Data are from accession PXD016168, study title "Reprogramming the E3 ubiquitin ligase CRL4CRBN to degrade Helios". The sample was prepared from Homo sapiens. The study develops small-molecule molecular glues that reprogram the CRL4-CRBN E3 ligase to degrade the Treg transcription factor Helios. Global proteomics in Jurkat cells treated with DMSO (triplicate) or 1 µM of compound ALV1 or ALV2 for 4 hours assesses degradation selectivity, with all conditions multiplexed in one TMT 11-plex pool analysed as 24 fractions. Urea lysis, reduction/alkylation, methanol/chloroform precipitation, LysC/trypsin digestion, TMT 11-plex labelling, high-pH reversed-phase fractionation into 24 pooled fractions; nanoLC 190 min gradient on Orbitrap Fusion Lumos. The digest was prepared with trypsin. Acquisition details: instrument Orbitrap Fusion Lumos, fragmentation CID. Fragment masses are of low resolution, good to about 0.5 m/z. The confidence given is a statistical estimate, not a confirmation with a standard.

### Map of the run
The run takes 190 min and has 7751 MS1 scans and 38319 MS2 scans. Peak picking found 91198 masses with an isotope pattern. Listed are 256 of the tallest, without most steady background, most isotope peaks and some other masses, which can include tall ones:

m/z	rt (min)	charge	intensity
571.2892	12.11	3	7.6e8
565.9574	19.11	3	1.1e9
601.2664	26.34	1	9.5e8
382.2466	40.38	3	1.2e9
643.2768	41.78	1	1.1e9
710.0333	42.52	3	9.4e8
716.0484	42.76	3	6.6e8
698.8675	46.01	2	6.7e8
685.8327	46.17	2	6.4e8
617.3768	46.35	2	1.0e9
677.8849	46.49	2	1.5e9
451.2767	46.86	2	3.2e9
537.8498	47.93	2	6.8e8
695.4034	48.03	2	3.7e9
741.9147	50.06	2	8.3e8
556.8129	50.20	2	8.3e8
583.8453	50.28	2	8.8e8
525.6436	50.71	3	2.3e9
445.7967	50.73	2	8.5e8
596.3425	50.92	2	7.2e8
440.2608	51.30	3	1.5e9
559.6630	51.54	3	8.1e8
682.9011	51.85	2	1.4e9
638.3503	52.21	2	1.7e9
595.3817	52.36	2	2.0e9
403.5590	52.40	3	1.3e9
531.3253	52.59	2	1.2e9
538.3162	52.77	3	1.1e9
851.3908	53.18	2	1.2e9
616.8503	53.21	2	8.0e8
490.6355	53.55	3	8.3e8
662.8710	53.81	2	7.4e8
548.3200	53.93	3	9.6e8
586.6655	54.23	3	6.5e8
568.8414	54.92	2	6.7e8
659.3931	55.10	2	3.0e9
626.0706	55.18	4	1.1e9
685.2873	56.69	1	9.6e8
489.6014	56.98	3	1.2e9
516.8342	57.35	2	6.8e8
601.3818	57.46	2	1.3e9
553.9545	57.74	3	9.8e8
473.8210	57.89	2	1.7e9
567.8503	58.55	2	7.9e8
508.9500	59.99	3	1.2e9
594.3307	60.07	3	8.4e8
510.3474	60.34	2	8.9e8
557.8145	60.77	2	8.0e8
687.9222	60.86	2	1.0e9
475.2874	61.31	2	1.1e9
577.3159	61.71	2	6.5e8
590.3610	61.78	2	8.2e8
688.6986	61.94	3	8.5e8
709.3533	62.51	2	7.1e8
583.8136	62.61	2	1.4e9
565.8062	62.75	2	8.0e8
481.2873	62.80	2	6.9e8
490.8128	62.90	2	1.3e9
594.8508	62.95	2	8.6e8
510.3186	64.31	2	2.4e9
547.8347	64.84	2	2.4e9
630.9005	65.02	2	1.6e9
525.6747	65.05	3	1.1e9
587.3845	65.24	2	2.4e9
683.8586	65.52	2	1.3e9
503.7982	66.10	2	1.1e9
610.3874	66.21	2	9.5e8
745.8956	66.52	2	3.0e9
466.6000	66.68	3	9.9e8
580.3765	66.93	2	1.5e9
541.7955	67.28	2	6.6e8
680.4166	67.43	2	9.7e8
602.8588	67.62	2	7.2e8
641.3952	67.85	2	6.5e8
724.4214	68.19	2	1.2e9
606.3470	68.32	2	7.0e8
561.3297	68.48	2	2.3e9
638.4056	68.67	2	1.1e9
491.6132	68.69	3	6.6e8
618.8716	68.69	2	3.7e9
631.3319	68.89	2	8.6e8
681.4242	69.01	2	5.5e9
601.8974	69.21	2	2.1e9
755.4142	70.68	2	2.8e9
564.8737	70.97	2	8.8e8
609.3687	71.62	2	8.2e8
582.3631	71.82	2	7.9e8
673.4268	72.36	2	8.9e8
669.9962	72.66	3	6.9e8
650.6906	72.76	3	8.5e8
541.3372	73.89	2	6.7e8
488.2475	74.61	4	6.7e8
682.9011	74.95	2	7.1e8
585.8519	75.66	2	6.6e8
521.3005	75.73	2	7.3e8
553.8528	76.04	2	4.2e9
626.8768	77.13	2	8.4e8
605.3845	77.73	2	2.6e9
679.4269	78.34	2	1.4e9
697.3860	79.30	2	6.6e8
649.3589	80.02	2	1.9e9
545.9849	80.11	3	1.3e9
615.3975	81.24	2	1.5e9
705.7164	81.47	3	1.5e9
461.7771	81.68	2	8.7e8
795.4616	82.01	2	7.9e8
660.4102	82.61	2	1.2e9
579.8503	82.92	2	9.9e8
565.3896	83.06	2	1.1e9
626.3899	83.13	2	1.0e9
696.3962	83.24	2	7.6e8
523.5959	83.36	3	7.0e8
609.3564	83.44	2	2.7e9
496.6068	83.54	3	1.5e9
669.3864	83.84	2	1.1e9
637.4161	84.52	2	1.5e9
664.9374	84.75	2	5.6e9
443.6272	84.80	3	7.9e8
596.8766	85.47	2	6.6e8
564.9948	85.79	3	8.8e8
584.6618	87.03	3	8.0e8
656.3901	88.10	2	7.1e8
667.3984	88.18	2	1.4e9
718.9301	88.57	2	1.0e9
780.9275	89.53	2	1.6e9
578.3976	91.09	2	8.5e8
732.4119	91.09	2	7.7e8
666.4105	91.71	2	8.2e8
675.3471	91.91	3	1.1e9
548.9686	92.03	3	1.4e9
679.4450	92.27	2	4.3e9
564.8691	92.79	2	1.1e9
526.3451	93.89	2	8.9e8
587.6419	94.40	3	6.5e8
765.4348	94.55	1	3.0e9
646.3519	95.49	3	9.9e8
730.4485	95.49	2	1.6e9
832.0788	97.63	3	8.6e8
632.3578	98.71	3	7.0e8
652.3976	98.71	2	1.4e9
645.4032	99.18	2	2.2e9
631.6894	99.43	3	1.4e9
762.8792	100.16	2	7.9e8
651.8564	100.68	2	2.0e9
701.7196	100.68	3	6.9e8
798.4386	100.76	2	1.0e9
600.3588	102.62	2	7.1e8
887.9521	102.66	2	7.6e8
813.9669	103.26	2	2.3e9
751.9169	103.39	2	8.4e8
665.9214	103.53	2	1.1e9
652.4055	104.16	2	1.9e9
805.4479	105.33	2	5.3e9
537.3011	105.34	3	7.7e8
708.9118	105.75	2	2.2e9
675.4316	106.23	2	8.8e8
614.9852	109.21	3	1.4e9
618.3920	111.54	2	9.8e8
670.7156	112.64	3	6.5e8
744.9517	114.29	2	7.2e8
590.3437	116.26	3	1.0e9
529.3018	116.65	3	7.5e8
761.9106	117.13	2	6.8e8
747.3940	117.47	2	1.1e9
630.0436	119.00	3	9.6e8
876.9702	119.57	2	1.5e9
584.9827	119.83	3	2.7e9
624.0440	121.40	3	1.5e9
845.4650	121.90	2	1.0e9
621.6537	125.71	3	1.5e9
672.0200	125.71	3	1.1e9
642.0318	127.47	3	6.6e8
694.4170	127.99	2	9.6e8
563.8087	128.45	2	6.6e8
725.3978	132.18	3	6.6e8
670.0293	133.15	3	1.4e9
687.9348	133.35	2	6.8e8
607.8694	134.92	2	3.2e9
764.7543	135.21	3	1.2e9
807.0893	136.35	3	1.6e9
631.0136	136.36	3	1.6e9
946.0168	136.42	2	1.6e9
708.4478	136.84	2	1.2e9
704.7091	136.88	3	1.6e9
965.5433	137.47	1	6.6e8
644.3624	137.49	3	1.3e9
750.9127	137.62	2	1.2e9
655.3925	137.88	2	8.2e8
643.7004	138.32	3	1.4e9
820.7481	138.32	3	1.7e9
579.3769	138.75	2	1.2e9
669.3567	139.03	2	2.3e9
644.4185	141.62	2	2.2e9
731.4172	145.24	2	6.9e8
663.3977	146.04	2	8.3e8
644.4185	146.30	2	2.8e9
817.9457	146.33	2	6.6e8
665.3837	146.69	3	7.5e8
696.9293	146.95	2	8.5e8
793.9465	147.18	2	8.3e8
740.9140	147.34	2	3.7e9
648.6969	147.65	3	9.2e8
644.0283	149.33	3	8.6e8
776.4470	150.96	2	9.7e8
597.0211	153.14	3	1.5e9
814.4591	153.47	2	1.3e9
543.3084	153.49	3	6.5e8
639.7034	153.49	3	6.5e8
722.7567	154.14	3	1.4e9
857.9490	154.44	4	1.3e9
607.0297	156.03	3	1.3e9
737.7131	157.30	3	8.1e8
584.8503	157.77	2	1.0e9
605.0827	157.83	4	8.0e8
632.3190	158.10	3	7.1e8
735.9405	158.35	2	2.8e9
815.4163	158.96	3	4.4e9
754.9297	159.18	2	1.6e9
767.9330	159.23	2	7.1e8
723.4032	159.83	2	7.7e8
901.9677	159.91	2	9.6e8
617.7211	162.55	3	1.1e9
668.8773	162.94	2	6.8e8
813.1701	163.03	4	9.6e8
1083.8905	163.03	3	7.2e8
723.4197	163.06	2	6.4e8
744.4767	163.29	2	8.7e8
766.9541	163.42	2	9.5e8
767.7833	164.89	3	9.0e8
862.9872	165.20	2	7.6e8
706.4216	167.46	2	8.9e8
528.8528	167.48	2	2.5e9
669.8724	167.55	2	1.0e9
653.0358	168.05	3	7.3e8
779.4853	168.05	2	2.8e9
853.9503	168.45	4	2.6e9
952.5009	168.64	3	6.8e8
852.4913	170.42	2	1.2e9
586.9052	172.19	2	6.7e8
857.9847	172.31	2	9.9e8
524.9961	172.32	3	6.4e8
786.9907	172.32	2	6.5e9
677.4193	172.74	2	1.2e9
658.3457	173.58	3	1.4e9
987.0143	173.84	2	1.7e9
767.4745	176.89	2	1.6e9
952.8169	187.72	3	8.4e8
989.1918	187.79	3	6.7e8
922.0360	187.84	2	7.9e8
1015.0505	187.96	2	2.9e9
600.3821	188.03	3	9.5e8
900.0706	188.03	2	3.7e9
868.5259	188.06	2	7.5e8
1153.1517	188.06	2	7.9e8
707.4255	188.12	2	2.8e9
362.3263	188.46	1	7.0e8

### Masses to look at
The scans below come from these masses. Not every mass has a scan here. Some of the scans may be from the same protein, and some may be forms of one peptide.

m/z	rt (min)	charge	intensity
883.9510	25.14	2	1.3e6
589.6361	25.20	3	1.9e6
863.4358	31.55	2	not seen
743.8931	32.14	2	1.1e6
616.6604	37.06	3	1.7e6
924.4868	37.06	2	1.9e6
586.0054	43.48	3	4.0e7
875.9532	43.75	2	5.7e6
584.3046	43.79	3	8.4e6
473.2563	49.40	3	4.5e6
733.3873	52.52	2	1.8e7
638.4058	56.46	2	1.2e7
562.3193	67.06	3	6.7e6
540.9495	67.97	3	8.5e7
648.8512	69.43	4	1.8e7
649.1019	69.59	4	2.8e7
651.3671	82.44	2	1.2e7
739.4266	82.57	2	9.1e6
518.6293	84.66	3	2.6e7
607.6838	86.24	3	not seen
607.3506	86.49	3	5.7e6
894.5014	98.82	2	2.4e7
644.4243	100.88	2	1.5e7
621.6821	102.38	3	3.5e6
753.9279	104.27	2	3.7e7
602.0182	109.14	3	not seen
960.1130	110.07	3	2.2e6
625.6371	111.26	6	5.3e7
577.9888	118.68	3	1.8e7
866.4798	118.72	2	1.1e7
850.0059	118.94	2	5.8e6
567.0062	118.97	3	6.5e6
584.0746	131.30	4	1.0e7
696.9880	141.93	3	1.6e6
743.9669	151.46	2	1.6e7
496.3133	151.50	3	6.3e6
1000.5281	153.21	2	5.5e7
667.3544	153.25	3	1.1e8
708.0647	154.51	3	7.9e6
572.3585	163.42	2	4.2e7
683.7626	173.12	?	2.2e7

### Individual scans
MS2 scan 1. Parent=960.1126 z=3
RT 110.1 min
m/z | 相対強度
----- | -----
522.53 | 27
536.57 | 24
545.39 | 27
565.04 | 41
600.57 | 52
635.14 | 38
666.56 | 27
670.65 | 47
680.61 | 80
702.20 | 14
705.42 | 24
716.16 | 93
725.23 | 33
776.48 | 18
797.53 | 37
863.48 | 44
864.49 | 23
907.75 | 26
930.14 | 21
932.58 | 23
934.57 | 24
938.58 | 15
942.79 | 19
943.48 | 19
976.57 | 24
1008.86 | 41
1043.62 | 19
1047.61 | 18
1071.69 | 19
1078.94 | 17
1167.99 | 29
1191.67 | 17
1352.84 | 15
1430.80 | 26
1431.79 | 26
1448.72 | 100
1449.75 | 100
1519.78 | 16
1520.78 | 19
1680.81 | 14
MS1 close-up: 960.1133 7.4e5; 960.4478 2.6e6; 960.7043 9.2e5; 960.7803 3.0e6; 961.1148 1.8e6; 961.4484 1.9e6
Shortlist:
  [+229.1629]-LVFQC[+57.0215]GHGAC[+57.0215]APC[+57.0215]GSALSAC[+57.0215]PIC[+57.0215]R (near certain)
Protein: E3 ubiquitin-protein ligase MIB2 (MIB2, Q96AX9)
Fragment annotation:
536.57: b7^2
545.39: y4
565.04: b8^2
600.57: b9^2
680.61: b10^2
705.42: y5
716.16: b11^2
725.23: y13^2
776.48: y6
863.48: y7
864.49: y7 iso1
907.75: b15-18^2
934.57: b6
976.57: y8
1008.86: b17^2
1047.61: y9
1071.69: b7
1167.99: b20^2
1191.67: y11
1352.84: b23^2
1430.80: b11
1431.79: b11 iso1
1448.72: y13
1449.75: y13 iso1
1519.78: y14
1520.78: y14 iso1

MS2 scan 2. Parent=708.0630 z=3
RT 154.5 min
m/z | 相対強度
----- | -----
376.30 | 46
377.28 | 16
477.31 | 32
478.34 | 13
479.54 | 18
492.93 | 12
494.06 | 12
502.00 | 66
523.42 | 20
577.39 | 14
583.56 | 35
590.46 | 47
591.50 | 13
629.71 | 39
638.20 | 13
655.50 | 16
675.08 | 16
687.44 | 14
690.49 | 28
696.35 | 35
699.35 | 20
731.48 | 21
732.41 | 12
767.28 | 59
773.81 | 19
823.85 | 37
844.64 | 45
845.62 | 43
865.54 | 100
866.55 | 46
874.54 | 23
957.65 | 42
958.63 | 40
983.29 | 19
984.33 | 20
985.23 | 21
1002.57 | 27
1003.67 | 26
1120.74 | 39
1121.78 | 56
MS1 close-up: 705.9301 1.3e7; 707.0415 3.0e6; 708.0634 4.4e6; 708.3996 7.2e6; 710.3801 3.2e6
Shortlist:
  [+229.1629]-FLSPGIIYHC[+57.0215]DLTK[+229.1629] (near certain)
Protein: Prolyl endopeptidase (PREP, P48147)
Fragment annotation:
376.30: y1
477.31: y2
478.34: y2 iso1
479.54: b7^2
502.00: y6^2
577.39: b3
583.56: y7^2
590.46: y3
591.50: y3 iso1
629.71: b9^2
687.44: y4-18 or y9-18^2
696.35: y9^2
731.48: b5
732.41: b5 iso1
767.28: b11^2
773.81: y11^2
823.85: b12^2
844.64: b6
865.54: y5
866.55: y5 iso1
957.65: b7
1002.57: y6
1120.74: b8

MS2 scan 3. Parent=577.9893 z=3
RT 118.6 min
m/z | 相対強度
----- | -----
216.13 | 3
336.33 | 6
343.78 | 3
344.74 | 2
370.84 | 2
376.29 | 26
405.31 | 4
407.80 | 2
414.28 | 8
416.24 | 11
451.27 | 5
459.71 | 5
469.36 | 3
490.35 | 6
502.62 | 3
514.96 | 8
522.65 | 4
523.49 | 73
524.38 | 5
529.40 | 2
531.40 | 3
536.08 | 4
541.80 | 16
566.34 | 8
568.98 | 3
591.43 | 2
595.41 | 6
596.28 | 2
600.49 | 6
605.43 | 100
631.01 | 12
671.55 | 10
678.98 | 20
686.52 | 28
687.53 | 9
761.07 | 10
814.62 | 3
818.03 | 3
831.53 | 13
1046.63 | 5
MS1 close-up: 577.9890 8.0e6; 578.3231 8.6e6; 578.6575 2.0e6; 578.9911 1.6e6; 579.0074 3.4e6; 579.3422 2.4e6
Shortlist:
  [+229.1629]-SVLAAC[+57.0215]SQYFK[+229.1629] (near certain)
Protein: Zinc finger and BTB domain-containing protein 7A (ZBTB7A, O95365)
Fragment annotation:
336.33: b5^2
343.78: y3^2
376.29: y1
416.24: b6^2 or b2
514.96: b8-18^2
523.49: y2
524.38: y2 iso1
529.40: b3
531.40: y6^2
600.49: b4
605.43: b9^2
671.55: b5
678.98: b10^2
686.52: y3
687.53: y3 iso1
814.62: y4
831.53: b6
1046.63: b8

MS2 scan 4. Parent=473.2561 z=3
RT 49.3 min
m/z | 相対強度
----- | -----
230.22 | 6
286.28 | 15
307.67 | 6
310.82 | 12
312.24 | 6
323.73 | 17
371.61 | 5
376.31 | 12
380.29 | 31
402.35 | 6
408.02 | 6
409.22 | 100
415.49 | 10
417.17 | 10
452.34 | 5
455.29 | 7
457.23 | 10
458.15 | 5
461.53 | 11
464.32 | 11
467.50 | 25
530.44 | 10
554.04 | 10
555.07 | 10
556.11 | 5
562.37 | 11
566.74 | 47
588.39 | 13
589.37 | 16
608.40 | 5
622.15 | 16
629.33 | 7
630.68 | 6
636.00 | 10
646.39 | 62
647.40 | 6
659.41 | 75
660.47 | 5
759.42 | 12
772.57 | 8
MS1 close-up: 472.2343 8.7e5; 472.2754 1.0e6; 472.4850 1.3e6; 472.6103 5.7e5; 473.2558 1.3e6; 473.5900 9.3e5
Shortlist:
  [+229.1629]-TAWALGNYHR (near certain)
Protein: Leukocyte receptor cluster member 8 (LENG8, Q96PV6)
Fragment annotation:
312.24: y2
323.73: y5^2
380.29: y6^2
402.35: b2
415.49: b6^2
457.23: y3-18
467.50: parent-18^3
554.04: b8^2
588.39: b3
589.37: y4
629.33: y5-17
646.39: y5
647.40: y5 iso1
659.41: b4
660.47: b4 iso1
759.42: y6
772.57: b5

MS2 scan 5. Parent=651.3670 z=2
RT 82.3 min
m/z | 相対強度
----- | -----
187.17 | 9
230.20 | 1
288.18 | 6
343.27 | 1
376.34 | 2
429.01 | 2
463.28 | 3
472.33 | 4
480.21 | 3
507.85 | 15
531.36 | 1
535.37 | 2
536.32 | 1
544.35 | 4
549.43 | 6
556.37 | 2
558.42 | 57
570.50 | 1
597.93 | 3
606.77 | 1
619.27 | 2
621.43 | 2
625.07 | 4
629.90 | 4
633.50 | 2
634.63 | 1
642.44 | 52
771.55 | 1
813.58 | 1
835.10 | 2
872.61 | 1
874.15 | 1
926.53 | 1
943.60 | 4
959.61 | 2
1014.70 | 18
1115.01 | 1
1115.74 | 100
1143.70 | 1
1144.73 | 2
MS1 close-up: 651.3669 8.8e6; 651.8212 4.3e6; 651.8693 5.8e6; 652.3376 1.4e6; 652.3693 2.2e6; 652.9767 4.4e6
Shortlist: unassigned

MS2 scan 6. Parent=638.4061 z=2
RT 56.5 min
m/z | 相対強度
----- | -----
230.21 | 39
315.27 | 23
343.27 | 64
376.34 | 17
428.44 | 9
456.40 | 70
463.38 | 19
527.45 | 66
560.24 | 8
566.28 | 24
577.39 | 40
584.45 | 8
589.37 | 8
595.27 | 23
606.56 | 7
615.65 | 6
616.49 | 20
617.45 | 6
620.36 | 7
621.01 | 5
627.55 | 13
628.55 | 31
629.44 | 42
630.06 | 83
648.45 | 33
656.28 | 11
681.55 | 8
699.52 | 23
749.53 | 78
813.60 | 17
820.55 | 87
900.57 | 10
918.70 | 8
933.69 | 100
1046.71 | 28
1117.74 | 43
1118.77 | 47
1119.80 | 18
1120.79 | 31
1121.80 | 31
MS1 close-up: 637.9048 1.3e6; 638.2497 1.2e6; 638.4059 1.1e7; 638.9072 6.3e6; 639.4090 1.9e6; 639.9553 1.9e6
Shortlist:
  [+229.1629]-LLATANSK[+229.1629] (near certain)
Protein: DDB1- and CUL4-associated factor 5 (DCAF5, Q96JK2)
Fragment annotation:
315.27: a1
343.27: b1
376.34: y1
428.44: a2
456.40: b2
463.38: y2
527.45: b3
560.24: y3-17
577.39: y3
628.55: b4
629.44: parent-18^2
648.45: y4
681.55: b5-18
699.52: b5
749.53: y5
813.60: b6
820.55: y6
900.57: b7
933.69: y7

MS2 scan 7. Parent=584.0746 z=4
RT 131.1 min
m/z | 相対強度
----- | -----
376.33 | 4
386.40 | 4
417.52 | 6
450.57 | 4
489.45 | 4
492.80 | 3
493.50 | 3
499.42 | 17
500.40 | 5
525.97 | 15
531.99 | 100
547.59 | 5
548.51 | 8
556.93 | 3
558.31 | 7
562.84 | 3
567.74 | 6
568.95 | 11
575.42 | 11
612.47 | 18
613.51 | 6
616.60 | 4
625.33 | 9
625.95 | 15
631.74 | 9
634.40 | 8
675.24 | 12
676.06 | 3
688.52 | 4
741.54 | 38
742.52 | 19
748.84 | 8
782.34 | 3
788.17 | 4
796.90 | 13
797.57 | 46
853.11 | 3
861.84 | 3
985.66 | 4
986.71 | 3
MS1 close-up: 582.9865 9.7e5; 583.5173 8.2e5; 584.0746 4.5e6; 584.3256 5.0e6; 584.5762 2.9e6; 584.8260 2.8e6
Shortlist:
  [+229.1629]-GVLLEPFVHQVGGHSC[+57.0215]VLR (near certain)
Protein: Inositol hexakisphosphate kinase 2 (IP6K2, Q9UHH9)
Fragment annotation:
492.80: y9^2
499.42: b3
500.40: b3 iso1
525.97: y14-18^3 or y14-17^3
531.99: y14^3
556.93: y10^2
612.47: b4
613.51: b4 iso1
625.33: y11^2
634.40: y5
675.24: y12^2 or b10^2
741.54: b5
742.52: b5 iso1
796.90: y14^2
985.66: b7
986.71: b7 iso1

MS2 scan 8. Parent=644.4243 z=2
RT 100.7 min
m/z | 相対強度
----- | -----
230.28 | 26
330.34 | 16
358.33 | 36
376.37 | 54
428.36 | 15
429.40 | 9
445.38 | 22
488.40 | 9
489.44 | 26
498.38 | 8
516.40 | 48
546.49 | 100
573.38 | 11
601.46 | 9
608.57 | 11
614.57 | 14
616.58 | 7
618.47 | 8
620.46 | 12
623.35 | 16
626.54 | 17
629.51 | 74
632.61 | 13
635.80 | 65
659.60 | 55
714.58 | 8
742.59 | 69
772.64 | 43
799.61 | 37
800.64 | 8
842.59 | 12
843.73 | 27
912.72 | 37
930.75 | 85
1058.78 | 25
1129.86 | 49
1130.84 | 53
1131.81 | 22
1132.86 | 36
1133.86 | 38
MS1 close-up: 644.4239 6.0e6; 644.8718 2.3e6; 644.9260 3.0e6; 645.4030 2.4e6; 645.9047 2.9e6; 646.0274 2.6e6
Shortlist:
  [+229.1629]-QSALLGLK[+229.1629] (near certain)
Protein: Testis-expressed protein 10 (TEX10, Q9NXF1)
Fragment annotation:
330.34: a1
358.33: b1
376.37: y1
428.36: b2-17
445.38: b2
488.40: a3
489.44: y2
498.38: b3-18
516.40: b3
546.49: y3
601.46: a4
629.51: b4
635.80: parent-18^2
659.60: y4
714.58: a5
742.59: b5
772.64: y5
799.61: b6
800.64: b6 iso1
843.73: y6
912.72: b7
930.75: y7

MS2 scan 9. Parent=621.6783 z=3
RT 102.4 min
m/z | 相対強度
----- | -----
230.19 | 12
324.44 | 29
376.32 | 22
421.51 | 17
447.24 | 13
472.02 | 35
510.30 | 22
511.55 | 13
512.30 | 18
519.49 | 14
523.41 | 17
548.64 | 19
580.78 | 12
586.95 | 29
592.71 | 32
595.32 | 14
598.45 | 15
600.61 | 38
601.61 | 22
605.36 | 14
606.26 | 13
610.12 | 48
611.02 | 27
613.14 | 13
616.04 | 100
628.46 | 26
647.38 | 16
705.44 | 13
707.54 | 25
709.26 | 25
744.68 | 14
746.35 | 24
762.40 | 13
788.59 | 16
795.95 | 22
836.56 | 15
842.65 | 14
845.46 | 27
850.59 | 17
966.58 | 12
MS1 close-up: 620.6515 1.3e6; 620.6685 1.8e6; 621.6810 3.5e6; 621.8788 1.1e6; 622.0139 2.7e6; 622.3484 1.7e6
Shortlist:
  [+229.1629]-VWLPTAGFDHHVVR (very likely)
Protein: Phosphatidylinositol 4-kinase beta (PI4KB, Q9UBF8)
Fragment annotation:
324.44: y5^2
510.30: y4
519.49: y9^2
600.61: a3
616.04: parent-18^3
628.46: b3
647.38: y5
707.54: b4-18
746.35: b11^2
762.40: y6
966.58: y8

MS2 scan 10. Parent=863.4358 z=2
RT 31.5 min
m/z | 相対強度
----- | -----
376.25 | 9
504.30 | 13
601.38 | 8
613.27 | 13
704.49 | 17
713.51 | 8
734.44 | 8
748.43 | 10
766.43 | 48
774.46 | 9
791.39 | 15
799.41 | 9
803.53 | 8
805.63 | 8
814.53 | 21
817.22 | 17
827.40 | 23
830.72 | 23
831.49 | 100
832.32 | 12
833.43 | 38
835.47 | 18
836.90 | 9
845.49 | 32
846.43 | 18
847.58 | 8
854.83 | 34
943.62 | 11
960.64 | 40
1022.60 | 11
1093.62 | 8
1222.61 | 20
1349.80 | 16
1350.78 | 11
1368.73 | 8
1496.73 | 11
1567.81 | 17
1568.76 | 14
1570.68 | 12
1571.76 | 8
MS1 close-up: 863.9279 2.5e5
Shortlist:
  [+229.1629]-FNC[+57.0215]DQQAEQK[+229.1629] (near certain)
Protein: Capping protein-inhibiting regulator of actin dynamics (CRACD, Q6ZU35)
Fragment annotation:
376.25: y1
504.30: y2
704.49: y4
748.43: b4-18
766.43: b4
814.53: y5-18
854.83: parent-18^2
943.62: y6-17
960.64: y6
1022.60: b6
1093.62: b7
1222.61: b8
1349.80: y9

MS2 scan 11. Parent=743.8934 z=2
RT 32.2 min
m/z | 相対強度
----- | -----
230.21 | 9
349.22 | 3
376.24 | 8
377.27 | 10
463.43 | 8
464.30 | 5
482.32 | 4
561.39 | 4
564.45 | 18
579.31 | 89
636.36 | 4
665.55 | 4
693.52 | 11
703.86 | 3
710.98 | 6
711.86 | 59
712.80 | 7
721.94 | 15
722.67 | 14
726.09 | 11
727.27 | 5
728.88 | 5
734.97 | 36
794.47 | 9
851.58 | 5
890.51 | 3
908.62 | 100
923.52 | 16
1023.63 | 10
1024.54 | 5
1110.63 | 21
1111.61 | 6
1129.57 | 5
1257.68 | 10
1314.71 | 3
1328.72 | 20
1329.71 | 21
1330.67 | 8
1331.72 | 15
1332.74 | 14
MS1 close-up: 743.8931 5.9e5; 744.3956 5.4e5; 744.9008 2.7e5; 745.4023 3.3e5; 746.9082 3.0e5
Shortlist:
  [+229.1629]-FSDGGTETSK[+229.1629] (near certain)
Protein: Capping protein-inhibiting regulator of actin dynamics (CRACD, Q6ZU35)
Fragment annotation:
349.22: a1
376.24: y1
377.27: b1
463.43: y2
561.39: b3-18
564.45: y3
579.31: b3
636.36: b4
693.52: y4
734.97: parent-18^2
794.47: b6 or y5
851.58: y6
890.51: y7-18
908.62: y7
923.52: b7
1023.63: y8
1024.54: b8
1110.63: y9
1111.61: b9

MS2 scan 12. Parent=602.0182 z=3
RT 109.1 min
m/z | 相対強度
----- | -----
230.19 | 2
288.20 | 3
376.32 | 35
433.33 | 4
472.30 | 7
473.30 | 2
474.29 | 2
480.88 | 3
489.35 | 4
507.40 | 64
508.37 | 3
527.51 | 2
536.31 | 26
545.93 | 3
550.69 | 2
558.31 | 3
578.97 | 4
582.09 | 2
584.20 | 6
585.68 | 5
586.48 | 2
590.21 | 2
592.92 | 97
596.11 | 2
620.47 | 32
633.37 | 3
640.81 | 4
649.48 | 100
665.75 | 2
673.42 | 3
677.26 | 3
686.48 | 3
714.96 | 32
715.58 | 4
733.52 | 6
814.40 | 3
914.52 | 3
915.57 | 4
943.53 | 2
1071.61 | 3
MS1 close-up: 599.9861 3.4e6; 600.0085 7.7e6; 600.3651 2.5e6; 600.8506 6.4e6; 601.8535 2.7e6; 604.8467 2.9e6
Shortlist:
  [+229.1629]-ISQQQEQLLMK[+229.1629] (near certain)
Protein: Calmodulin-regulated spectrin-associated protein 1 (CAMSAP1, Q5T5Y3)
Fragment annotation:
376.32: y1
472.30: b6^2
489.35: y2-18
507.40: y2
508.37: y2 iso1
536.31: b7^2
558.31: b3
592.92: b8^2
620.47: y3
649.48: b9^2
686.48: b4
714.96: b10^2
733.52: y4
814.40: b5
943.53: b6
1071.61: b7

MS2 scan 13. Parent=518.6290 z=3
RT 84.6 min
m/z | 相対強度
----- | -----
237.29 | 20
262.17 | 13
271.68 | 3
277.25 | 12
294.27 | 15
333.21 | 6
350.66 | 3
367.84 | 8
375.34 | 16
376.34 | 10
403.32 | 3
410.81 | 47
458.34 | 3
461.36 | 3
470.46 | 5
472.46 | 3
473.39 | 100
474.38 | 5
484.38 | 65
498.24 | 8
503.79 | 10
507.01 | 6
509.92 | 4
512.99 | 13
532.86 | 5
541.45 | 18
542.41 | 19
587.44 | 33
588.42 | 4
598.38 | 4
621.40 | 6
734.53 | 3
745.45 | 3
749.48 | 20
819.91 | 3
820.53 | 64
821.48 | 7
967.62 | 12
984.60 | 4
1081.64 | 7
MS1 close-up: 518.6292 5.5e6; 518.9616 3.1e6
Shortlist:
  [+229.1629]-EVYQAFNPK[+229.1629] (near certain)
Protein: Histone deacetylase 8 (HDAC8, Q9BY41)
Fragment annotation:
237.29: y2^2
294.27: y3^2
367.84: y4^2
375.34: b4^2
376.34: y1
403.32: y5^2
410.81: b5^2
458.34: b2
473.39: y2
474.38: y2 iso1
484.38: b6^2
512.99: parent-18^3
541.45: b7^2
587.44: y3
588.42: y3 iso1
598.38: y8^2
621.40: b3
734.53: y4
749.48: b4
820.53: b5
821.48: b5 iso1
967.62: b6
1081.64: b7

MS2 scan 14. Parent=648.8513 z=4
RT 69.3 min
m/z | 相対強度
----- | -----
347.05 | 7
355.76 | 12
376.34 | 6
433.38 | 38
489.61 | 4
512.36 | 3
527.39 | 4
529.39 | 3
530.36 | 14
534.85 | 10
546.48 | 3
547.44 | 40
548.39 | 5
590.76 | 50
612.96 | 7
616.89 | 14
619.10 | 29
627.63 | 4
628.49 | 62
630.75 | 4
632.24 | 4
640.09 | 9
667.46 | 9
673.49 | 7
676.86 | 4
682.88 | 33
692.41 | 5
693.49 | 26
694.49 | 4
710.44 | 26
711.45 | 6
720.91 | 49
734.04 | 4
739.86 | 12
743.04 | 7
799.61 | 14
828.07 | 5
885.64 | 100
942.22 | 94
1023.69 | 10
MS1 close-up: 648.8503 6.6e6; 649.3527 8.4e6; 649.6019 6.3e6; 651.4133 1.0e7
Shortlist:
  [+229.1629]-HVDRPPPEEPTIGDIYNGK[+229.1629] (near certain)
Protein: ATP-dependent RNA helicase DHX8 (DHX8, Q14562)
Fragment annotation:
355.76: y4^2
376.34: y1
433.38: y2
529.39: y3-18
530.36: y3-17
547.44: y3
548.39: y3 iso1
590.76: b14^3
628.49: b15^3
682.88: b16^3
693.49: y4-17
694.49: y4-17 iso1
710.44: y4
711.45: y4 iso1
720.91: b17^3
739.86: b18^3
799.61: b12^2
828.07: b13^2
885.64: b14^2
942.22: b15^2
1023.69: b16^2

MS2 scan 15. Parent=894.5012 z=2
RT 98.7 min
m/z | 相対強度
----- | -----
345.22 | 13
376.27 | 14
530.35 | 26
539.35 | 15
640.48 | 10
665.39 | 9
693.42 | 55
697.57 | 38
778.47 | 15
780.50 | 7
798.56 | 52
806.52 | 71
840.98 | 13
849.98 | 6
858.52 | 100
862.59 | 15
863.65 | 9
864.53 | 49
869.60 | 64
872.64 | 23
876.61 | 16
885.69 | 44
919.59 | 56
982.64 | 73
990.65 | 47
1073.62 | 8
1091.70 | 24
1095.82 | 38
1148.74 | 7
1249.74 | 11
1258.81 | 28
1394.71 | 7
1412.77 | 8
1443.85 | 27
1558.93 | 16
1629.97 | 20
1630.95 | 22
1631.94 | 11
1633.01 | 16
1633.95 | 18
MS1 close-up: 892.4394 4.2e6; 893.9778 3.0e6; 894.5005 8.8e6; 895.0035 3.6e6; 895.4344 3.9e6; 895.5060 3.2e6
Shortlist: no reliable match

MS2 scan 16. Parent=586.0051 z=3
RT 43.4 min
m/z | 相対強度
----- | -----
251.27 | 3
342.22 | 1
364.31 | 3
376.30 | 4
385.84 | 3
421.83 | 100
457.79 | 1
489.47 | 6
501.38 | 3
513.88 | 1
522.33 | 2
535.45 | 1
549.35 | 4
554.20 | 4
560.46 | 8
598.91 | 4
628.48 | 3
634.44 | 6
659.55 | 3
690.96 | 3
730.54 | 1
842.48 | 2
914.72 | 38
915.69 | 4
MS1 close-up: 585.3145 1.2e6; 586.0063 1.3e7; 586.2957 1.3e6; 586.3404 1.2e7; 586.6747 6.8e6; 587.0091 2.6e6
Shortlist:
  [+229.1629]-RDPEDPSAVALK[+229.1629] (near certain)
Protein: Phosphatidylinositol 4-kinase beta (PI4KB, Q9UBF8)
Fragment annotation:
251.27: b2^2
364.31: b4^2
376.30: y1
421.83: b5^2
489.47: y2
501.38: b2
549.35: b8^2
560.46: y3
598.91: b9^2
628.48: y10^2
634.44: b10^2
659.55: y4
690.96: b11^2
730.54: y5
842.48: b5
914.72: y7
915.69: y7 iso1

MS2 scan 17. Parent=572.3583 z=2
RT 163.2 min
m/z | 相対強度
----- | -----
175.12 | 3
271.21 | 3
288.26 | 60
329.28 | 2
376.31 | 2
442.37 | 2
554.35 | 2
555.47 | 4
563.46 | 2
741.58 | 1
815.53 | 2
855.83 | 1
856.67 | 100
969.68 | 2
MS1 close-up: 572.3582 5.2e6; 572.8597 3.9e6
Shortlist:
  [+229.1629]-VLIWDIR (near certain)
Protein: DDB1- and CUL4-associated factor 5 (DCAF5, Q96JK2)
Fragment annotation:
175.12: y1
271.21: y2-17
288.26: y2
329.28: b1
442.37: b2
555.47: b3
563.46: parent-18^2
741.58: b4
815.53: y6
856.67: b5
969.68: b6

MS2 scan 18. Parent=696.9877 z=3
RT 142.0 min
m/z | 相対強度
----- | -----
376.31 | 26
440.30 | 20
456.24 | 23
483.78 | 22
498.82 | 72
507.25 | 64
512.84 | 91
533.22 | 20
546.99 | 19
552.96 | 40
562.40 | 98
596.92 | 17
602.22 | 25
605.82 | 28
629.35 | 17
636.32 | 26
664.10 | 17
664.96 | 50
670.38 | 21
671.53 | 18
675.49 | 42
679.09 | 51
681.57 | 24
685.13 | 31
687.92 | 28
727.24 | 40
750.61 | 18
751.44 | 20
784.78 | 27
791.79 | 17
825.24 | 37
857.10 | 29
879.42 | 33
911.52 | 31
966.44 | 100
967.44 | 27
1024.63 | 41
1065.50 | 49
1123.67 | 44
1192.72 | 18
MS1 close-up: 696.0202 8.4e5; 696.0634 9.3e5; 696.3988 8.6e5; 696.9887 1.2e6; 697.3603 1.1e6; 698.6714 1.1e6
Shortlist:
  [+229.1629]-WYQM[+15.9949]GIVSWGEGC[+57.0215]DR (very likely)
Protein: Prothrombin (F2, P00735, Bos taurus), a common contaminant
Fragment annotation:
440.30: y7^2
483.78: y8^2
507.25: y4
533.22: y9^2
562.40: b7^2
596.92: b8-18^2
605.82: b8^2
636.32: y5
727.24: b10^2
791.79: b11^2
879.42: y7
911.52: b5
966.44: y8
967.44: y8 iso1
1024.63: b6
1065.50: y9
1123.67: b7
1192.72: b8-18

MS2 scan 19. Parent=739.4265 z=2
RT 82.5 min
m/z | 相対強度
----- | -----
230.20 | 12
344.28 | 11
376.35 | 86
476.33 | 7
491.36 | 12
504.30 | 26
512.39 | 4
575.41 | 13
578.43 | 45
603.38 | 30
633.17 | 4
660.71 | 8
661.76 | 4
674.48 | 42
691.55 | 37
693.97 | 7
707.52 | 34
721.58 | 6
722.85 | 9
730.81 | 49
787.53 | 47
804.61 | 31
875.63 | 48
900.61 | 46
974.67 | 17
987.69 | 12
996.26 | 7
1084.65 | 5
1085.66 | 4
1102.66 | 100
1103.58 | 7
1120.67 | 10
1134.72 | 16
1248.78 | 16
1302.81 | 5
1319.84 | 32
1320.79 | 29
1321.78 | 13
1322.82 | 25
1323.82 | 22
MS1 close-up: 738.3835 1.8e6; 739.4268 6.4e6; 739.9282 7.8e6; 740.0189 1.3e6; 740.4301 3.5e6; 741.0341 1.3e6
Shortlist:
  [+229.1629]-NC[+57.0215]VALLSDK[+229.1629] (near certain)
Protein: Zinc finger protein 654 (ZNF654, Q8IZM8)
Fragment annotation:
344.28: b1
376.35: y1
476.33: a2
491.36: y2
504.30: b2
575.41: a3
578.43: y3
603.38: b3
674.48: b4
691.55: y4
730.81: parent-18^2
787.53: b5
804.61: y5
875.63: y6
900.61: b6
974.67: y7
987.69: b7
1084.65: b8-18
1102.66: b8
1103.58: b8 iso1
1134.72: y8

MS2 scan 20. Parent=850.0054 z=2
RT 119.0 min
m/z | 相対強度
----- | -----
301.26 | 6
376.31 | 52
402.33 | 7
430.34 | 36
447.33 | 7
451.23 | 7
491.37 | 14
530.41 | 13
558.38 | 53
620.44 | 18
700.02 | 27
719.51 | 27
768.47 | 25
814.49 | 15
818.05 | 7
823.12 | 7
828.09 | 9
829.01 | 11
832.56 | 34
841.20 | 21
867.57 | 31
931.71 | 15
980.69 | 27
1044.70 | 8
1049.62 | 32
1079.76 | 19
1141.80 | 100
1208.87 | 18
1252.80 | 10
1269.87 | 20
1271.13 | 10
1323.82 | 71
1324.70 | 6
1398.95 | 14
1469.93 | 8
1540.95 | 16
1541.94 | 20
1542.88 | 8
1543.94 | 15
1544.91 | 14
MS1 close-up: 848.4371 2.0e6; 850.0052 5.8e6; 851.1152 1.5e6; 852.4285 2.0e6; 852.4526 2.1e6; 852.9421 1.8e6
Shortlist:
  [+229.1629]-AEQPLVIVEDK[+229.1629] (near certain)
Protein: PR domain zinc finger protein 15 (PRDM15, P57071)
Fragment annotation:
301.26: b1
376.31: y1
402.33: a2
430.34: b2
491.37: y2
530.41: a3
558.38: b3
620.44: y3
700.02: y10^2
719.51: y4
768.47: b5
814.49: y5-18
832.56: y5
841.20: parent-18^2
867.57: b6
931.71: y6
980.69: b7
1044.70: y7
1079.76: b8
1141.80: y8
1208.87: b9
1252.80: y9-17
1269.87: y9
1323.82: b10
1324.70: b10 iso1
1398.95: y10

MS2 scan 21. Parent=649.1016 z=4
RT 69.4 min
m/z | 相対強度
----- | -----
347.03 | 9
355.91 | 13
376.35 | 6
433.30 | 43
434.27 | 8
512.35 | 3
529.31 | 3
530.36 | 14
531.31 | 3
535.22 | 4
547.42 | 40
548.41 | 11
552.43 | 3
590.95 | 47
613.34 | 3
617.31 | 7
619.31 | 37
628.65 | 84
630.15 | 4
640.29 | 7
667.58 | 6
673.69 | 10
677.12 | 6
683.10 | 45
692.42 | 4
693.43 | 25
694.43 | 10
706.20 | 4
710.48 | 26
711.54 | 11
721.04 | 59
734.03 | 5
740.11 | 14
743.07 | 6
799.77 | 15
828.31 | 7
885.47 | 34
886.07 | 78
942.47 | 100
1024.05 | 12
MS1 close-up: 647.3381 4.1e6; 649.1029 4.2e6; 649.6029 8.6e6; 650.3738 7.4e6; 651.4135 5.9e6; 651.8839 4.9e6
Shortlist:
  [+229.1629]-HVDRPPPEEPTIGDIYNGK[+229.1629] as its M+1 isotope (near certain)
Protein: ATP-dependent RNA helicase DHX8 (DHX8, Q14562)
Fragment annotation:
355.91: y4^2
376.35: y1
433.30: y2
434.27: y2 iso1
529.31: y3-18
530.36: y3-17
531.31: y3-17 iso1
547.42: y3
548.41: y3 iso1
590.95: b14^3
628.65: b15^3
683.10: b16^3
693.43: y4-17
694.43: y4-17 iso1
710.48: y4
711.54: y4 iso1
721.04: b17^3
740.11: b18^3
799.77: b12^2
828.31: b13^2
885.47: b14^2
942.47: b15^2

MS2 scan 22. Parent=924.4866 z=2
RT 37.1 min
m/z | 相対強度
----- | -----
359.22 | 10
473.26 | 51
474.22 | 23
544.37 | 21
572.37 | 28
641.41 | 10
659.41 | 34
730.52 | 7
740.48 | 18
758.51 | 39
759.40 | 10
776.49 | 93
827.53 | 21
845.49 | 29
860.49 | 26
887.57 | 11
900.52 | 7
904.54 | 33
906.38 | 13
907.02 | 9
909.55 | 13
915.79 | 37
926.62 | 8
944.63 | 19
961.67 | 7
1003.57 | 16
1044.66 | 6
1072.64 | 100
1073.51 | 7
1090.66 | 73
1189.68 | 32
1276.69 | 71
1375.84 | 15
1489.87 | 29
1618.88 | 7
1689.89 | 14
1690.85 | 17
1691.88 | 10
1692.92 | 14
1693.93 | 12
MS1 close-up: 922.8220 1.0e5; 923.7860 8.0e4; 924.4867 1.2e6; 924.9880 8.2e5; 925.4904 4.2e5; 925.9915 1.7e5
Shortlist:
  [+229.1629]-ENVSVSVQPGSSSVSR (near certain)
Protein: Capping protein-inhibiting regulator of actin dynamics (CRACD, Q6ZU35)
Fragment annotation:
359.22: b1
473.26: b2
544.37: a3
572.37: b3
641.41: b4-18
659.41: b4
730.52: a5
740.48: b5-18
758.51: b5
776.49: y8
827.53: b6-18
845.49: b6
887.57: y9-17
904.54: y9
915.79: parent-18^2
926.62: b7-18
944.63: b7
1003.57: y10
1044.66: a8
1072.64: b8
1090.66: y11
1189.68: y12
1276.69: y13
1375.84: y14
1489.87: y15

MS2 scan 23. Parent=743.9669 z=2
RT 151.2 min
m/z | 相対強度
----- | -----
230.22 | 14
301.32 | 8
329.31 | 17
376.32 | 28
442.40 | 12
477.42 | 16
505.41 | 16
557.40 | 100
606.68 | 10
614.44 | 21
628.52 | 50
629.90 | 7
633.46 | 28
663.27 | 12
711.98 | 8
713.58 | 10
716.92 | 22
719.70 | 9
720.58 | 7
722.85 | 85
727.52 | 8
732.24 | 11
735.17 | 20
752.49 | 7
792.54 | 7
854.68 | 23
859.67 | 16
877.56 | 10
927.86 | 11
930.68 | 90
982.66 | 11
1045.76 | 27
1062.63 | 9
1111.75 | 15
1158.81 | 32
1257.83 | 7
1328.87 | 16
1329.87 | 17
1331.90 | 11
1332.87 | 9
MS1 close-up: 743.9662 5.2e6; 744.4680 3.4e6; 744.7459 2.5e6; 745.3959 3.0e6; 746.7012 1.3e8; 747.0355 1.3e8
Shortlist:
  [+229.1629]-VLDAIIQEK[+229.1629] (near certain)
Protein: Structural maintenance of chromosomes protein 4 (SMC4, Q9NTJ3)
Fragment annotation:
301.32: a1
329.31: b1
376.32: y1
442.40: b2
505.41: y2
557.40: b3
628.52: b4
633.46: y3
713.58: a5
735.17: parent-18^2
854.68: b6
859.67: y5
930.68: y6
982.66: b7
1045.76: y7
1111.75: b8
1158.81: y8

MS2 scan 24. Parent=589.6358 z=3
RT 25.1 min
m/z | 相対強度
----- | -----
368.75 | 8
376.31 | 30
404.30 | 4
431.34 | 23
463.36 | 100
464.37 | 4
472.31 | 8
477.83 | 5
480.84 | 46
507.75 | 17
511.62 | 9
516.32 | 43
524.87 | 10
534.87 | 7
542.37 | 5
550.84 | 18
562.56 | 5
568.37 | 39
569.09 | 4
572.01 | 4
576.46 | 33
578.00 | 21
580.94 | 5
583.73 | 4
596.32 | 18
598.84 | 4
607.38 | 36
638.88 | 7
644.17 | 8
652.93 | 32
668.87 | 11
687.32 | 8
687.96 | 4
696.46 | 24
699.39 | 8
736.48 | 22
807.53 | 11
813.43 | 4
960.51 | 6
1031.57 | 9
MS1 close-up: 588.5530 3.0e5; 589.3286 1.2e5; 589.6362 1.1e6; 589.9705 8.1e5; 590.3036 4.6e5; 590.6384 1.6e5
Shortlist:
  [+229.1629]-SNPGNNM[+15.9949]AC[+57.0215]ISK[+229.1629] (near certain)
Protein: Mitotic checkpoint serine/threonine-protein kinase BUB1 (BUB1, O43683)
Fragment annotation:
368.75: y4^2
376.31: y1
404.30: y5^2
431.34: b2
463.36: y2
464.37: y2 iso1
477.83: y6^2
480.84: b7^2
516.32: b8^2
534.87: y7^2
568.37: b4-17
576.46: y3
596.32: b9^2
652.93: b10^2
668.87: y10^2
687.32: b11-18^2
696.46: b11^2
699.39: b5
736.48: y4
807.53: y5
813.43: b6
960.51: b7
1031.57: b8

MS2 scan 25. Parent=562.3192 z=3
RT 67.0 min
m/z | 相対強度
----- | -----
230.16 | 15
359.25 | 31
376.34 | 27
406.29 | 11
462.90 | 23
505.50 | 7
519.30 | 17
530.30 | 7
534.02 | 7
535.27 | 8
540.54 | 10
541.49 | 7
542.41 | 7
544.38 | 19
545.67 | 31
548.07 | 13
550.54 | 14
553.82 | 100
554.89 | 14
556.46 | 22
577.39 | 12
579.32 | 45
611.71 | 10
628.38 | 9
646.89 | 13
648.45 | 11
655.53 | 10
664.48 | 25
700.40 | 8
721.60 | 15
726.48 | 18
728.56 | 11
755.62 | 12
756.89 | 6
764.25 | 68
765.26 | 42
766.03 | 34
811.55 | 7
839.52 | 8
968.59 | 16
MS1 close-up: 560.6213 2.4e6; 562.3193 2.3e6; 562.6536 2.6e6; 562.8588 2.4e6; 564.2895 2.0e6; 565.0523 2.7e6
Shortlist:
  [+229.1629]-YADFIEANRK[+229.1629] (near certain)
Protein: Rho GTPase-activating protein 21 (ARHGAP21, Q5T5U3)
Fragment annotation:
359.25: y4^2 or y1-17
376.34: y1
553.82: y7^2
556.46: parent-18^3
577.39: b8^2
579.32: b3
611.71: y8^2
655.53: b9^2
726.48: b4
811.55: a5
839.52: b5
968.59: b6

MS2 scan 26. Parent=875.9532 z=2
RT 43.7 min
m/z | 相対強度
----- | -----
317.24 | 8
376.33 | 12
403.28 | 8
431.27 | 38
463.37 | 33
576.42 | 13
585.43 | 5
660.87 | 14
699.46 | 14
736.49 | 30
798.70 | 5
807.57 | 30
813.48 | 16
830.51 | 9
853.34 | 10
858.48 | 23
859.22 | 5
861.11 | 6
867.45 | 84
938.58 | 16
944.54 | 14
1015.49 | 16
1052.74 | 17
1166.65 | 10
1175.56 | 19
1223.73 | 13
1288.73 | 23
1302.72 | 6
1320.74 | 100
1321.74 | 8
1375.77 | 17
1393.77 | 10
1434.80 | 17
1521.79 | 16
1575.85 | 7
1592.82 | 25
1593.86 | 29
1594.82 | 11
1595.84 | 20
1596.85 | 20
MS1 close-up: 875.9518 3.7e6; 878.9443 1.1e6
Compared with scan 24, this peptide measures about 15.99 Da lighter. The peaks in common include that scan's b2, b5, b6, y1, y2, y3, y4 and y5. Moved by the same mass, divided by the ion's charge: scan 24's b7 to 944.54, b8 to 1015.49, y10^2 to 660.87.
Shortlist:
  [+229.1629]-SNPGNNMAC[+57.0215]ISK[+229.1629] (near certain)
Protein: Mitotic checkpoint serine/threonine-protein kinase BUB1 (BUB1, O43683)
Fragment annotation:
317.24: b1
376.33: y1
403.28: a2
431.27: b2
463.37: y2
576.42: y3
585.43: b4
660.87: y10^2
699.46: b5
736.49: y4
807.57: y5
813.48: b6
938.58: y6
944.54: b7
1015.49: b8
1052.74: y7
1166.65: y8
1175.56: b9
1223.73: y9
1288.73: b10
1302.72: y10-18
1320.74: y10
1321.74: y10 iso1
1375.77: b11
1434.80: y11

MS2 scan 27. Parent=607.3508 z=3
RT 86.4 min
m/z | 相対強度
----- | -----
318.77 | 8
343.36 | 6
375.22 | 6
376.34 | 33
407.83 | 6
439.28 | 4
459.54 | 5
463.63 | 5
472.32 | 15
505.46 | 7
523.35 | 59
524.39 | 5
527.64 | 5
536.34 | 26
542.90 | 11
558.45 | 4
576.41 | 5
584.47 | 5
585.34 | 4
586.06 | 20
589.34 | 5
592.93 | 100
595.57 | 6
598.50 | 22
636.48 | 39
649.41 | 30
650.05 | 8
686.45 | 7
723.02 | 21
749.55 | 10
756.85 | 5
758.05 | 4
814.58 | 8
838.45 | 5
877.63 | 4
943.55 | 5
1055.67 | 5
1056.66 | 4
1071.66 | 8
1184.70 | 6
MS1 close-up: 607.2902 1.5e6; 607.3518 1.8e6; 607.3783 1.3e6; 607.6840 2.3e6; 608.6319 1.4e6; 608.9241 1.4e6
Relative to scan 12, the neutral mass is about 16.00 Da heavier. The peaks in common include scan 12's b5, b6, b6^2, b7, b7^2, b8^2, b9^2 and y1. Shifted by that mass, divided by the ion's charge: scan 12's b10^2 to 723.02, y2 to 523.35, y3 to 636.48, y4 to 749.55.
Shortlist:
  [+229.1629]-ISQQQEQLLM[+15.9949]K[+229.1629] (near certain)
Protein: Calmodulin-regulated spectrin-associated protein 1 (CAMSAP1, Q5T5Y3)
Fragment annotation:
318.77: y3^2
343.36: b1
376.34: y1
407.83: b5^2
439.28: y5^2
472.32: b6^2
523.35: y2
524.39: y2 iso1
536.34: b7^2
558.45: b3
592.93: b8^2
636.48: y3
649.41: b9^2
686.45: b4
723.02: b10^2
749.55: y4
814.58: b5
877.63: y5
943.55: b6
1071.66: b7
1184.70: b8

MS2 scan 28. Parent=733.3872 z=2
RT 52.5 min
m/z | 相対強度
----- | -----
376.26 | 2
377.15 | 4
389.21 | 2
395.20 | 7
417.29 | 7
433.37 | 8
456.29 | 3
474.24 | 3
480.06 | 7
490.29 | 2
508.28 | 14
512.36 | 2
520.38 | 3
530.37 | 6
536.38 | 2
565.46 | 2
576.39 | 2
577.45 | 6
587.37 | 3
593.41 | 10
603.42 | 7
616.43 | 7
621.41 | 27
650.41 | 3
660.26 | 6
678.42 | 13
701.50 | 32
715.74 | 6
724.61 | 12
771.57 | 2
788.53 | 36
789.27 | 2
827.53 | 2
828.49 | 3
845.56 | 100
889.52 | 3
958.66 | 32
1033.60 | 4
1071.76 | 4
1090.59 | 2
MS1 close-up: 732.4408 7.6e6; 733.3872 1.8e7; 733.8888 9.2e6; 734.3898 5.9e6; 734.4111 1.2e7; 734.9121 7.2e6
Shortlist:
  FSC[+57.0215]IIGPNGSGK[+229.1629] (near certain)
Protein: Structural maintenance of chromosomes protein 4 (SMC4, Q9NTJ3)
Fragment annotation:
377.15: b3-18
395.20: b3
433.37: y2
480.06: y8^2
490.29: b4-18
508.28: b4
520.38: y3
577.45: y4
593.41: a5
603.42: b5-18
616.43: y10^2
621.41: b5
650.41: a6
678.42: b6
724.61: parent-18^2
771.57: y6-17
788.53: y6
827.53: y7-18
828.49: y7-17
845.56: y7
889.52: b8
958.66: y8
1033.60: b10
1071.76: y9
1090.59: b11

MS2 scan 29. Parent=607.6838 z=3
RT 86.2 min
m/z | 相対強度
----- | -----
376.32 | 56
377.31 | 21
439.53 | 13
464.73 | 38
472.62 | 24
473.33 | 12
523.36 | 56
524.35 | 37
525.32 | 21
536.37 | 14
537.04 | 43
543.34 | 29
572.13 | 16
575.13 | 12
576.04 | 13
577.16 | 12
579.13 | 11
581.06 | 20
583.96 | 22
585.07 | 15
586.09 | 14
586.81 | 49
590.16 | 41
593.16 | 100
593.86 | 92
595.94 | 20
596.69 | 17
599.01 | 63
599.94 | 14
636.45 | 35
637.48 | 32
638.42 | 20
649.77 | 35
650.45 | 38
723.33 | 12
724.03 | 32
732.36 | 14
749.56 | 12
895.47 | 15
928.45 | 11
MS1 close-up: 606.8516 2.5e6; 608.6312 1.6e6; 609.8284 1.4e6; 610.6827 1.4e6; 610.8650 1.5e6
Shortlist:
  [+229.1629]-ISQQQEQLLM[+15.9949]K[+229.1629] as its M+1 isotope (likely)
Protein: Calmodulin-regulated spectrin-associated protein 1 (CAMSAP1, Q5T5Y3), if the peptide is right
Fragment annotation:
376.32: y1
439.53: y5^2
472.62: b6^2
523.36: y2
536.37: b7^2
583.96: b8-18^2
593.16: b8^2
636.45: y3
649.77: b9^2
723.33: b10^2
749.56: y4

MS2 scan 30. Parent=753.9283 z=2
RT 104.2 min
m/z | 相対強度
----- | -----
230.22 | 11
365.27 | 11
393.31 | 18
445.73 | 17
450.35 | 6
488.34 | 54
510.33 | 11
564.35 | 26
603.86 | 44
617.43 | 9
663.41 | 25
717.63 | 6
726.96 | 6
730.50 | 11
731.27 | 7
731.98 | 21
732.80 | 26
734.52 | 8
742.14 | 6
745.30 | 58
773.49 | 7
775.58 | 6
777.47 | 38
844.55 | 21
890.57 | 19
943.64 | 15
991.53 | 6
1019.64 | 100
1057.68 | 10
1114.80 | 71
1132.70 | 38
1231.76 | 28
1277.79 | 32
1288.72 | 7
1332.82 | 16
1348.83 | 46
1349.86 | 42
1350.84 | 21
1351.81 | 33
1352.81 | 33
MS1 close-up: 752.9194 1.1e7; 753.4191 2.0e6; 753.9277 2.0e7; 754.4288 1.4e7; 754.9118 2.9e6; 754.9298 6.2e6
Shortlist:
  [+229.1629]-YGNVNLELVTR (near certain)
Protein: Zinc finger protein 654 (ZNF654, Q8IZM8)
Fragment annotation:
365.27: a1
393.31: b1
450.35: b2
488.34: y4
564.35: b3
617.43: y5
663.41: b4
730.50: y6
745.30: parent-18^2
777.47: b5
844.55: y7
890.57: b6
943.64: y8
991.53: a7
1019.64: b7
1057.68: y9
1114.80: y10
1132.70: b8
1231.76: b9
1332.82: b10

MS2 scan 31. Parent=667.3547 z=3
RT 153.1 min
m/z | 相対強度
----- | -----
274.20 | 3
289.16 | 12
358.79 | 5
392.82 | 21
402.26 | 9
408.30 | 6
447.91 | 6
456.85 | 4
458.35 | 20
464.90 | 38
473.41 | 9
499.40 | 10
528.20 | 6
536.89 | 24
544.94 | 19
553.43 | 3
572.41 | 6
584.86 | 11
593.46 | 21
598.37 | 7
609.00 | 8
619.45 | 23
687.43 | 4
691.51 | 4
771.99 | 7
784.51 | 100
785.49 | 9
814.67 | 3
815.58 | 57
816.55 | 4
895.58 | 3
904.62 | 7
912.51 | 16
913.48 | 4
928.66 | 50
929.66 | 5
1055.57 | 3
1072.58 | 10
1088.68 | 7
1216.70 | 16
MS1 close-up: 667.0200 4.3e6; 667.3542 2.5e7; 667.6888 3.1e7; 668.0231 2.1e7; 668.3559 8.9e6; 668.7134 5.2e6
Shortlist:
  [+229.1629]-ELFPVLC[+57.0215]QPDNPSVR (near certain)
Protein: ATP-dependent RNA helicase DHX8 (DHX8, Q14562)
Fragment annotation:
274.20: y2
358.79: b4^2
392.82: y7^2
408.30: b5^2
447.91: y8-18^2
456.85: y8^2
458.35: y4
464.90: b6^2
536.89: y9^2
544.94: b7^2
572.41: y5
593.46: y10^2
609.00: b8^2
619.45: b3
687.43: y6
691.51: y12^2
771.99: b11^2
784.51: y7
785.49: y7 iso1
815.58: b5
816.55: b5 iso1
895.58: y8-17
904.62: b14-18^2
912.51: y8
928.66: b6
929.66: b6 iso1
1055.57: y9-17
1072.58: y9
1088.68: b7
1216.70: b8

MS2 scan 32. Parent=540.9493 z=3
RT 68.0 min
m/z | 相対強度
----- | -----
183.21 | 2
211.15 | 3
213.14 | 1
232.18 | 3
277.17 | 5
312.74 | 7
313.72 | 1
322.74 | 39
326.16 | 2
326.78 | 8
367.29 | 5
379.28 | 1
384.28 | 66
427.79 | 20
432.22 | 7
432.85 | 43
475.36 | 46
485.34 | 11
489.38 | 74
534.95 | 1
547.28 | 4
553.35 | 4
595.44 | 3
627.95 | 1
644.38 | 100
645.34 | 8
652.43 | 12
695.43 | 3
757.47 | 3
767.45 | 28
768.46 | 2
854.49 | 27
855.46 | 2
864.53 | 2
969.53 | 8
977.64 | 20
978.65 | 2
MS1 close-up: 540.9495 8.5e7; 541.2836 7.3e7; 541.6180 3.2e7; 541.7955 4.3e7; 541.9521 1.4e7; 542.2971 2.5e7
Shortlist:
  [+229.1629]-HWVDPLPDAEGR (near certain)
Protein: ATP-dependent RNA helicase DHX8 (DHX8, Q14562)
Fragment annotation:
232.18: y2
277.17: b2^2
322.74: y6^2
326.78: b3^2
367.29: b1
384.28: b4^2
427.79: y8^2
432.22: y4
432.85: b5^2
485.34: y9^2
489.38: b6^2
547.28: y5
553.35: b2
595.44: b8^2
644.38: y6
645.34: y6 iso1
652.43: b3
695.43: b10^2
757.47: y7
767.45: b4
768.46: b4 iso1
854.49: y8
855.46: y8 iso1
864.53: b5
969.53: y9
977.64: b6
978.65: b6 iso1

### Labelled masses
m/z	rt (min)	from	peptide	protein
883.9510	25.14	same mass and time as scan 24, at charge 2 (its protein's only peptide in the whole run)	[+229.1629]-SNPGNNM[+15.9949]AC[+57.0215]ISK[+229.1629]	BUB1 (rests on one peptide)
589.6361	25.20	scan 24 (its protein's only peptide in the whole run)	[+229.1629]-SNPGNNM[+15.9949]AC[+57.0215]ISK[+229.1629]	BUB1 (rests on one peptide)
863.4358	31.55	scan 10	[+229.1629]-FNC[+57.0215]DQQAEQK[+229.1629]	CRACD
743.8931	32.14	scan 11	[+229.1629]-FSDGGTETSK[+229.1629]	CRACD
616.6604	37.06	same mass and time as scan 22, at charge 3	[+229.1629]-ENVSVSVQPGSSSVSR	CRACD
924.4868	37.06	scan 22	[+229.1629]-ENVSVSVQPGSSSVSR	CRACD
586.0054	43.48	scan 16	[+229.1629]-RDPEDPSAVALK[+229.1629]	PI4KB
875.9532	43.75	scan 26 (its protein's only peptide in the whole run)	[+229.1629]-SNPGNNMAC[+57.0215]ISK[+229.1629]	BUB1 (rests on one peptide)
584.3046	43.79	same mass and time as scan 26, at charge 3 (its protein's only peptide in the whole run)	[+229.1629]-SNPGNNMAC[+57.0215]ISK[+229.1629]	BUB1 (rests on one peptide)
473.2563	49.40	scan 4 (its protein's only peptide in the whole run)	[+229.1629]-TAWALGNYHR	LENG8 (rests on one peptide)
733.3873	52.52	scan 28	FSC[+57.0215]IIGPNGSGK[+229.1629]	SMC4
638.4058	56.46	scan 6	[+229.1629]-LLATANSK[+229.1629]	DCAF5
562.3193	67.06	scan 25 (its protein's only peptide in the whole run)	[+229.1629]-YADFIEANRK[+229.1629]	ARHGAP21 (rests on one peptide)
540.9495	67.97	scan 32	[+229.1629]-HWVDPLPDAEGR	DHX8
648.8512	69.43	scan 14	[+229.1629]-HVDRPPPEEPTIGDIYNGK[+229.1629]	DHX8
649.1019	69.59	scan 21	[+229.1629]-HVDRPPPEEPTIGDIYNGK[+229.1629] as its M+1 isotope	DHX8
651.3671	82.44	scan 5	no label	-
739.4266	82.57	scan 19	[+229.1629]-NC[+57.0215]VALLSDK[+229.1629]	ZNF654
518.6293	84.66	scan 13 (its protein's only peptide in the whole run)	[+229.1629]-EVYQAFNPK[+229.1629]	HDAC8 (rests on one peptide)
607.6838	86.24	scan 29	[+229.1629]-ISQQQEQLLM[+15.9949]K[+229.1629] as its M+1 isotope (uncertain)	CAMSAP1, if the peptide is right
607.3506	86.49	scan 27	[+229.1629]-ISQQQEQLLM[+15.9949]K[+229.1629]	CAMSAP1
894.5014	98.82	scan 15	no label	-
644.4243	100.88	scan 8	[+229.1629]-QSALLGLK[+229.1629]	TEX10
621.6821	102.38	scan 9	[+229.1629]-VWLPTAGFDHHVVR	PI4KB
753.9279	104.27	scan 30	[+229.1629]-YGNVNLELVTR	ZNF654
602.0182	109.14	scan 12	[+229.1629]-ISQQQEQLLMK[+229.1629]	CAMSAP1
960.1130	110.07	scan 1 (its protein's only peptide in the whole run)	[+229.1629]-LVFQC[+57.0215]GHGAC[+57.0215]APC[+57.0215]GSALSAC[+57.0215]PIC[+57.0215]R	MIB2 (rests on one peptide)
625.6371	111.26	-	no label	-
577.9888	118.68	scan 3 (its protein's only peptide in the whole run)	[+229.1629]-SVLAAC[+57.0215]SQYFK[+229.1629]	ZBTB7A (rests on one peptide)
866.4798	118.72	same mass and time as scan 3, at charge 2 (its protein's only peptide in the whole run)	[+229.1629]-SVLAAC[+57.0215]SQYFK[+229.1629]	ZBTB7A (rests on one peptide)
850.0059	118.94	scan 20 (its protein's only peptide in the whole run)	[+229.1629]-AEQPLVIVEDK[+229.1629]	PRDM15 (rests on one peptide)
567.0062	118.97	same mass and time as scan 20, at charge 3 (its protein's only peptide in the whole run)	[+229.1629]-AEQPLVIVEDK[+229.1629]	PRDM15 (rests on one peptide)
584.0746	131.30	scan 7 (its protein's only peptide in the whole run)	[+229.1629]-GVLLEPFVHQVGGHSC[+57.0215]VLR	IP6K2 (rests on one peptide)
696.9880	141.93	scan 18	[+229.1629]-WYQM[+15.9949]GIVSWGEGC[+57.0215]DR	F2 of Bos taurus, a contaminant
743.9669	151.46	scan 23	[+229.1629]-VLDAIIQEK[+229.1629]	SMC4
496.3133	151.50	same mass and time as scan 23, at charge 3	[+229.1629]-VLDAIIQEK[+229.1629]	SMC4
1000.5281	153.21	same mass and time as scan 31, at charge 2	[+229.1629]-ELFPVLC[+57.0215]QPDNPSVR	DHX8
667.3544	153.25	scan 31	[+229.1629]-ELFPVLC[+57.0215]QPDNPSVR	DHX8
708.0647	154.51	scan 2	[+229.1629]-FLSPGIIYHC[+57.0215]DLTK[+229.1629]	PREP
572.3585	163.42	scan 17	[+229.1629]-VLIWDIR	DCAF5
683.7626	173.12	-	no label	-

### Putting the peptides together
- Scans 6 and 17: 2 peptides of DDB1- and CUL4-associated factor 5 (DCAF5, Q96JK2). These scans cover residues 167-173 and 202-209 of its 942 residues.
- Scans 9 and 16: 2 peptides of Phosphatidylinositol 4-kinase beta (PI4KB, Q9UBF8). These scans cover residues 367-380 and 523-534 of its 816 residues.
- Scans 10, 11 and 22: 3 peptides of Capping protein-inhibiting regulator of actin dynamics (CRACD, Q6ZU35). These scans cover residues 728-737, 858-867 and 1125-1140 of its 1233 residues.
- Scans 14, 21, 31 and 32: 3 peptides of ATP-dependent RNA helicase DHX8 (DHX8, Q14562). These scans cover residues 117-131, 253-271 and 508-519 of its 1220 residues.
- Scans 19 and 30: 2 peptides of Zinc finger protein 654 (ZNF654, Q8IZM8). These scans cover residues 147-157 and 460-468 of its 1128 residues.
- Scans 23 and 28: 2 peptides of Structural maintenance of chromosomes protein 4 (SMC4, Q9NTJ3). These scans cover residues 108-119 and 599-607 of its 1288 residues.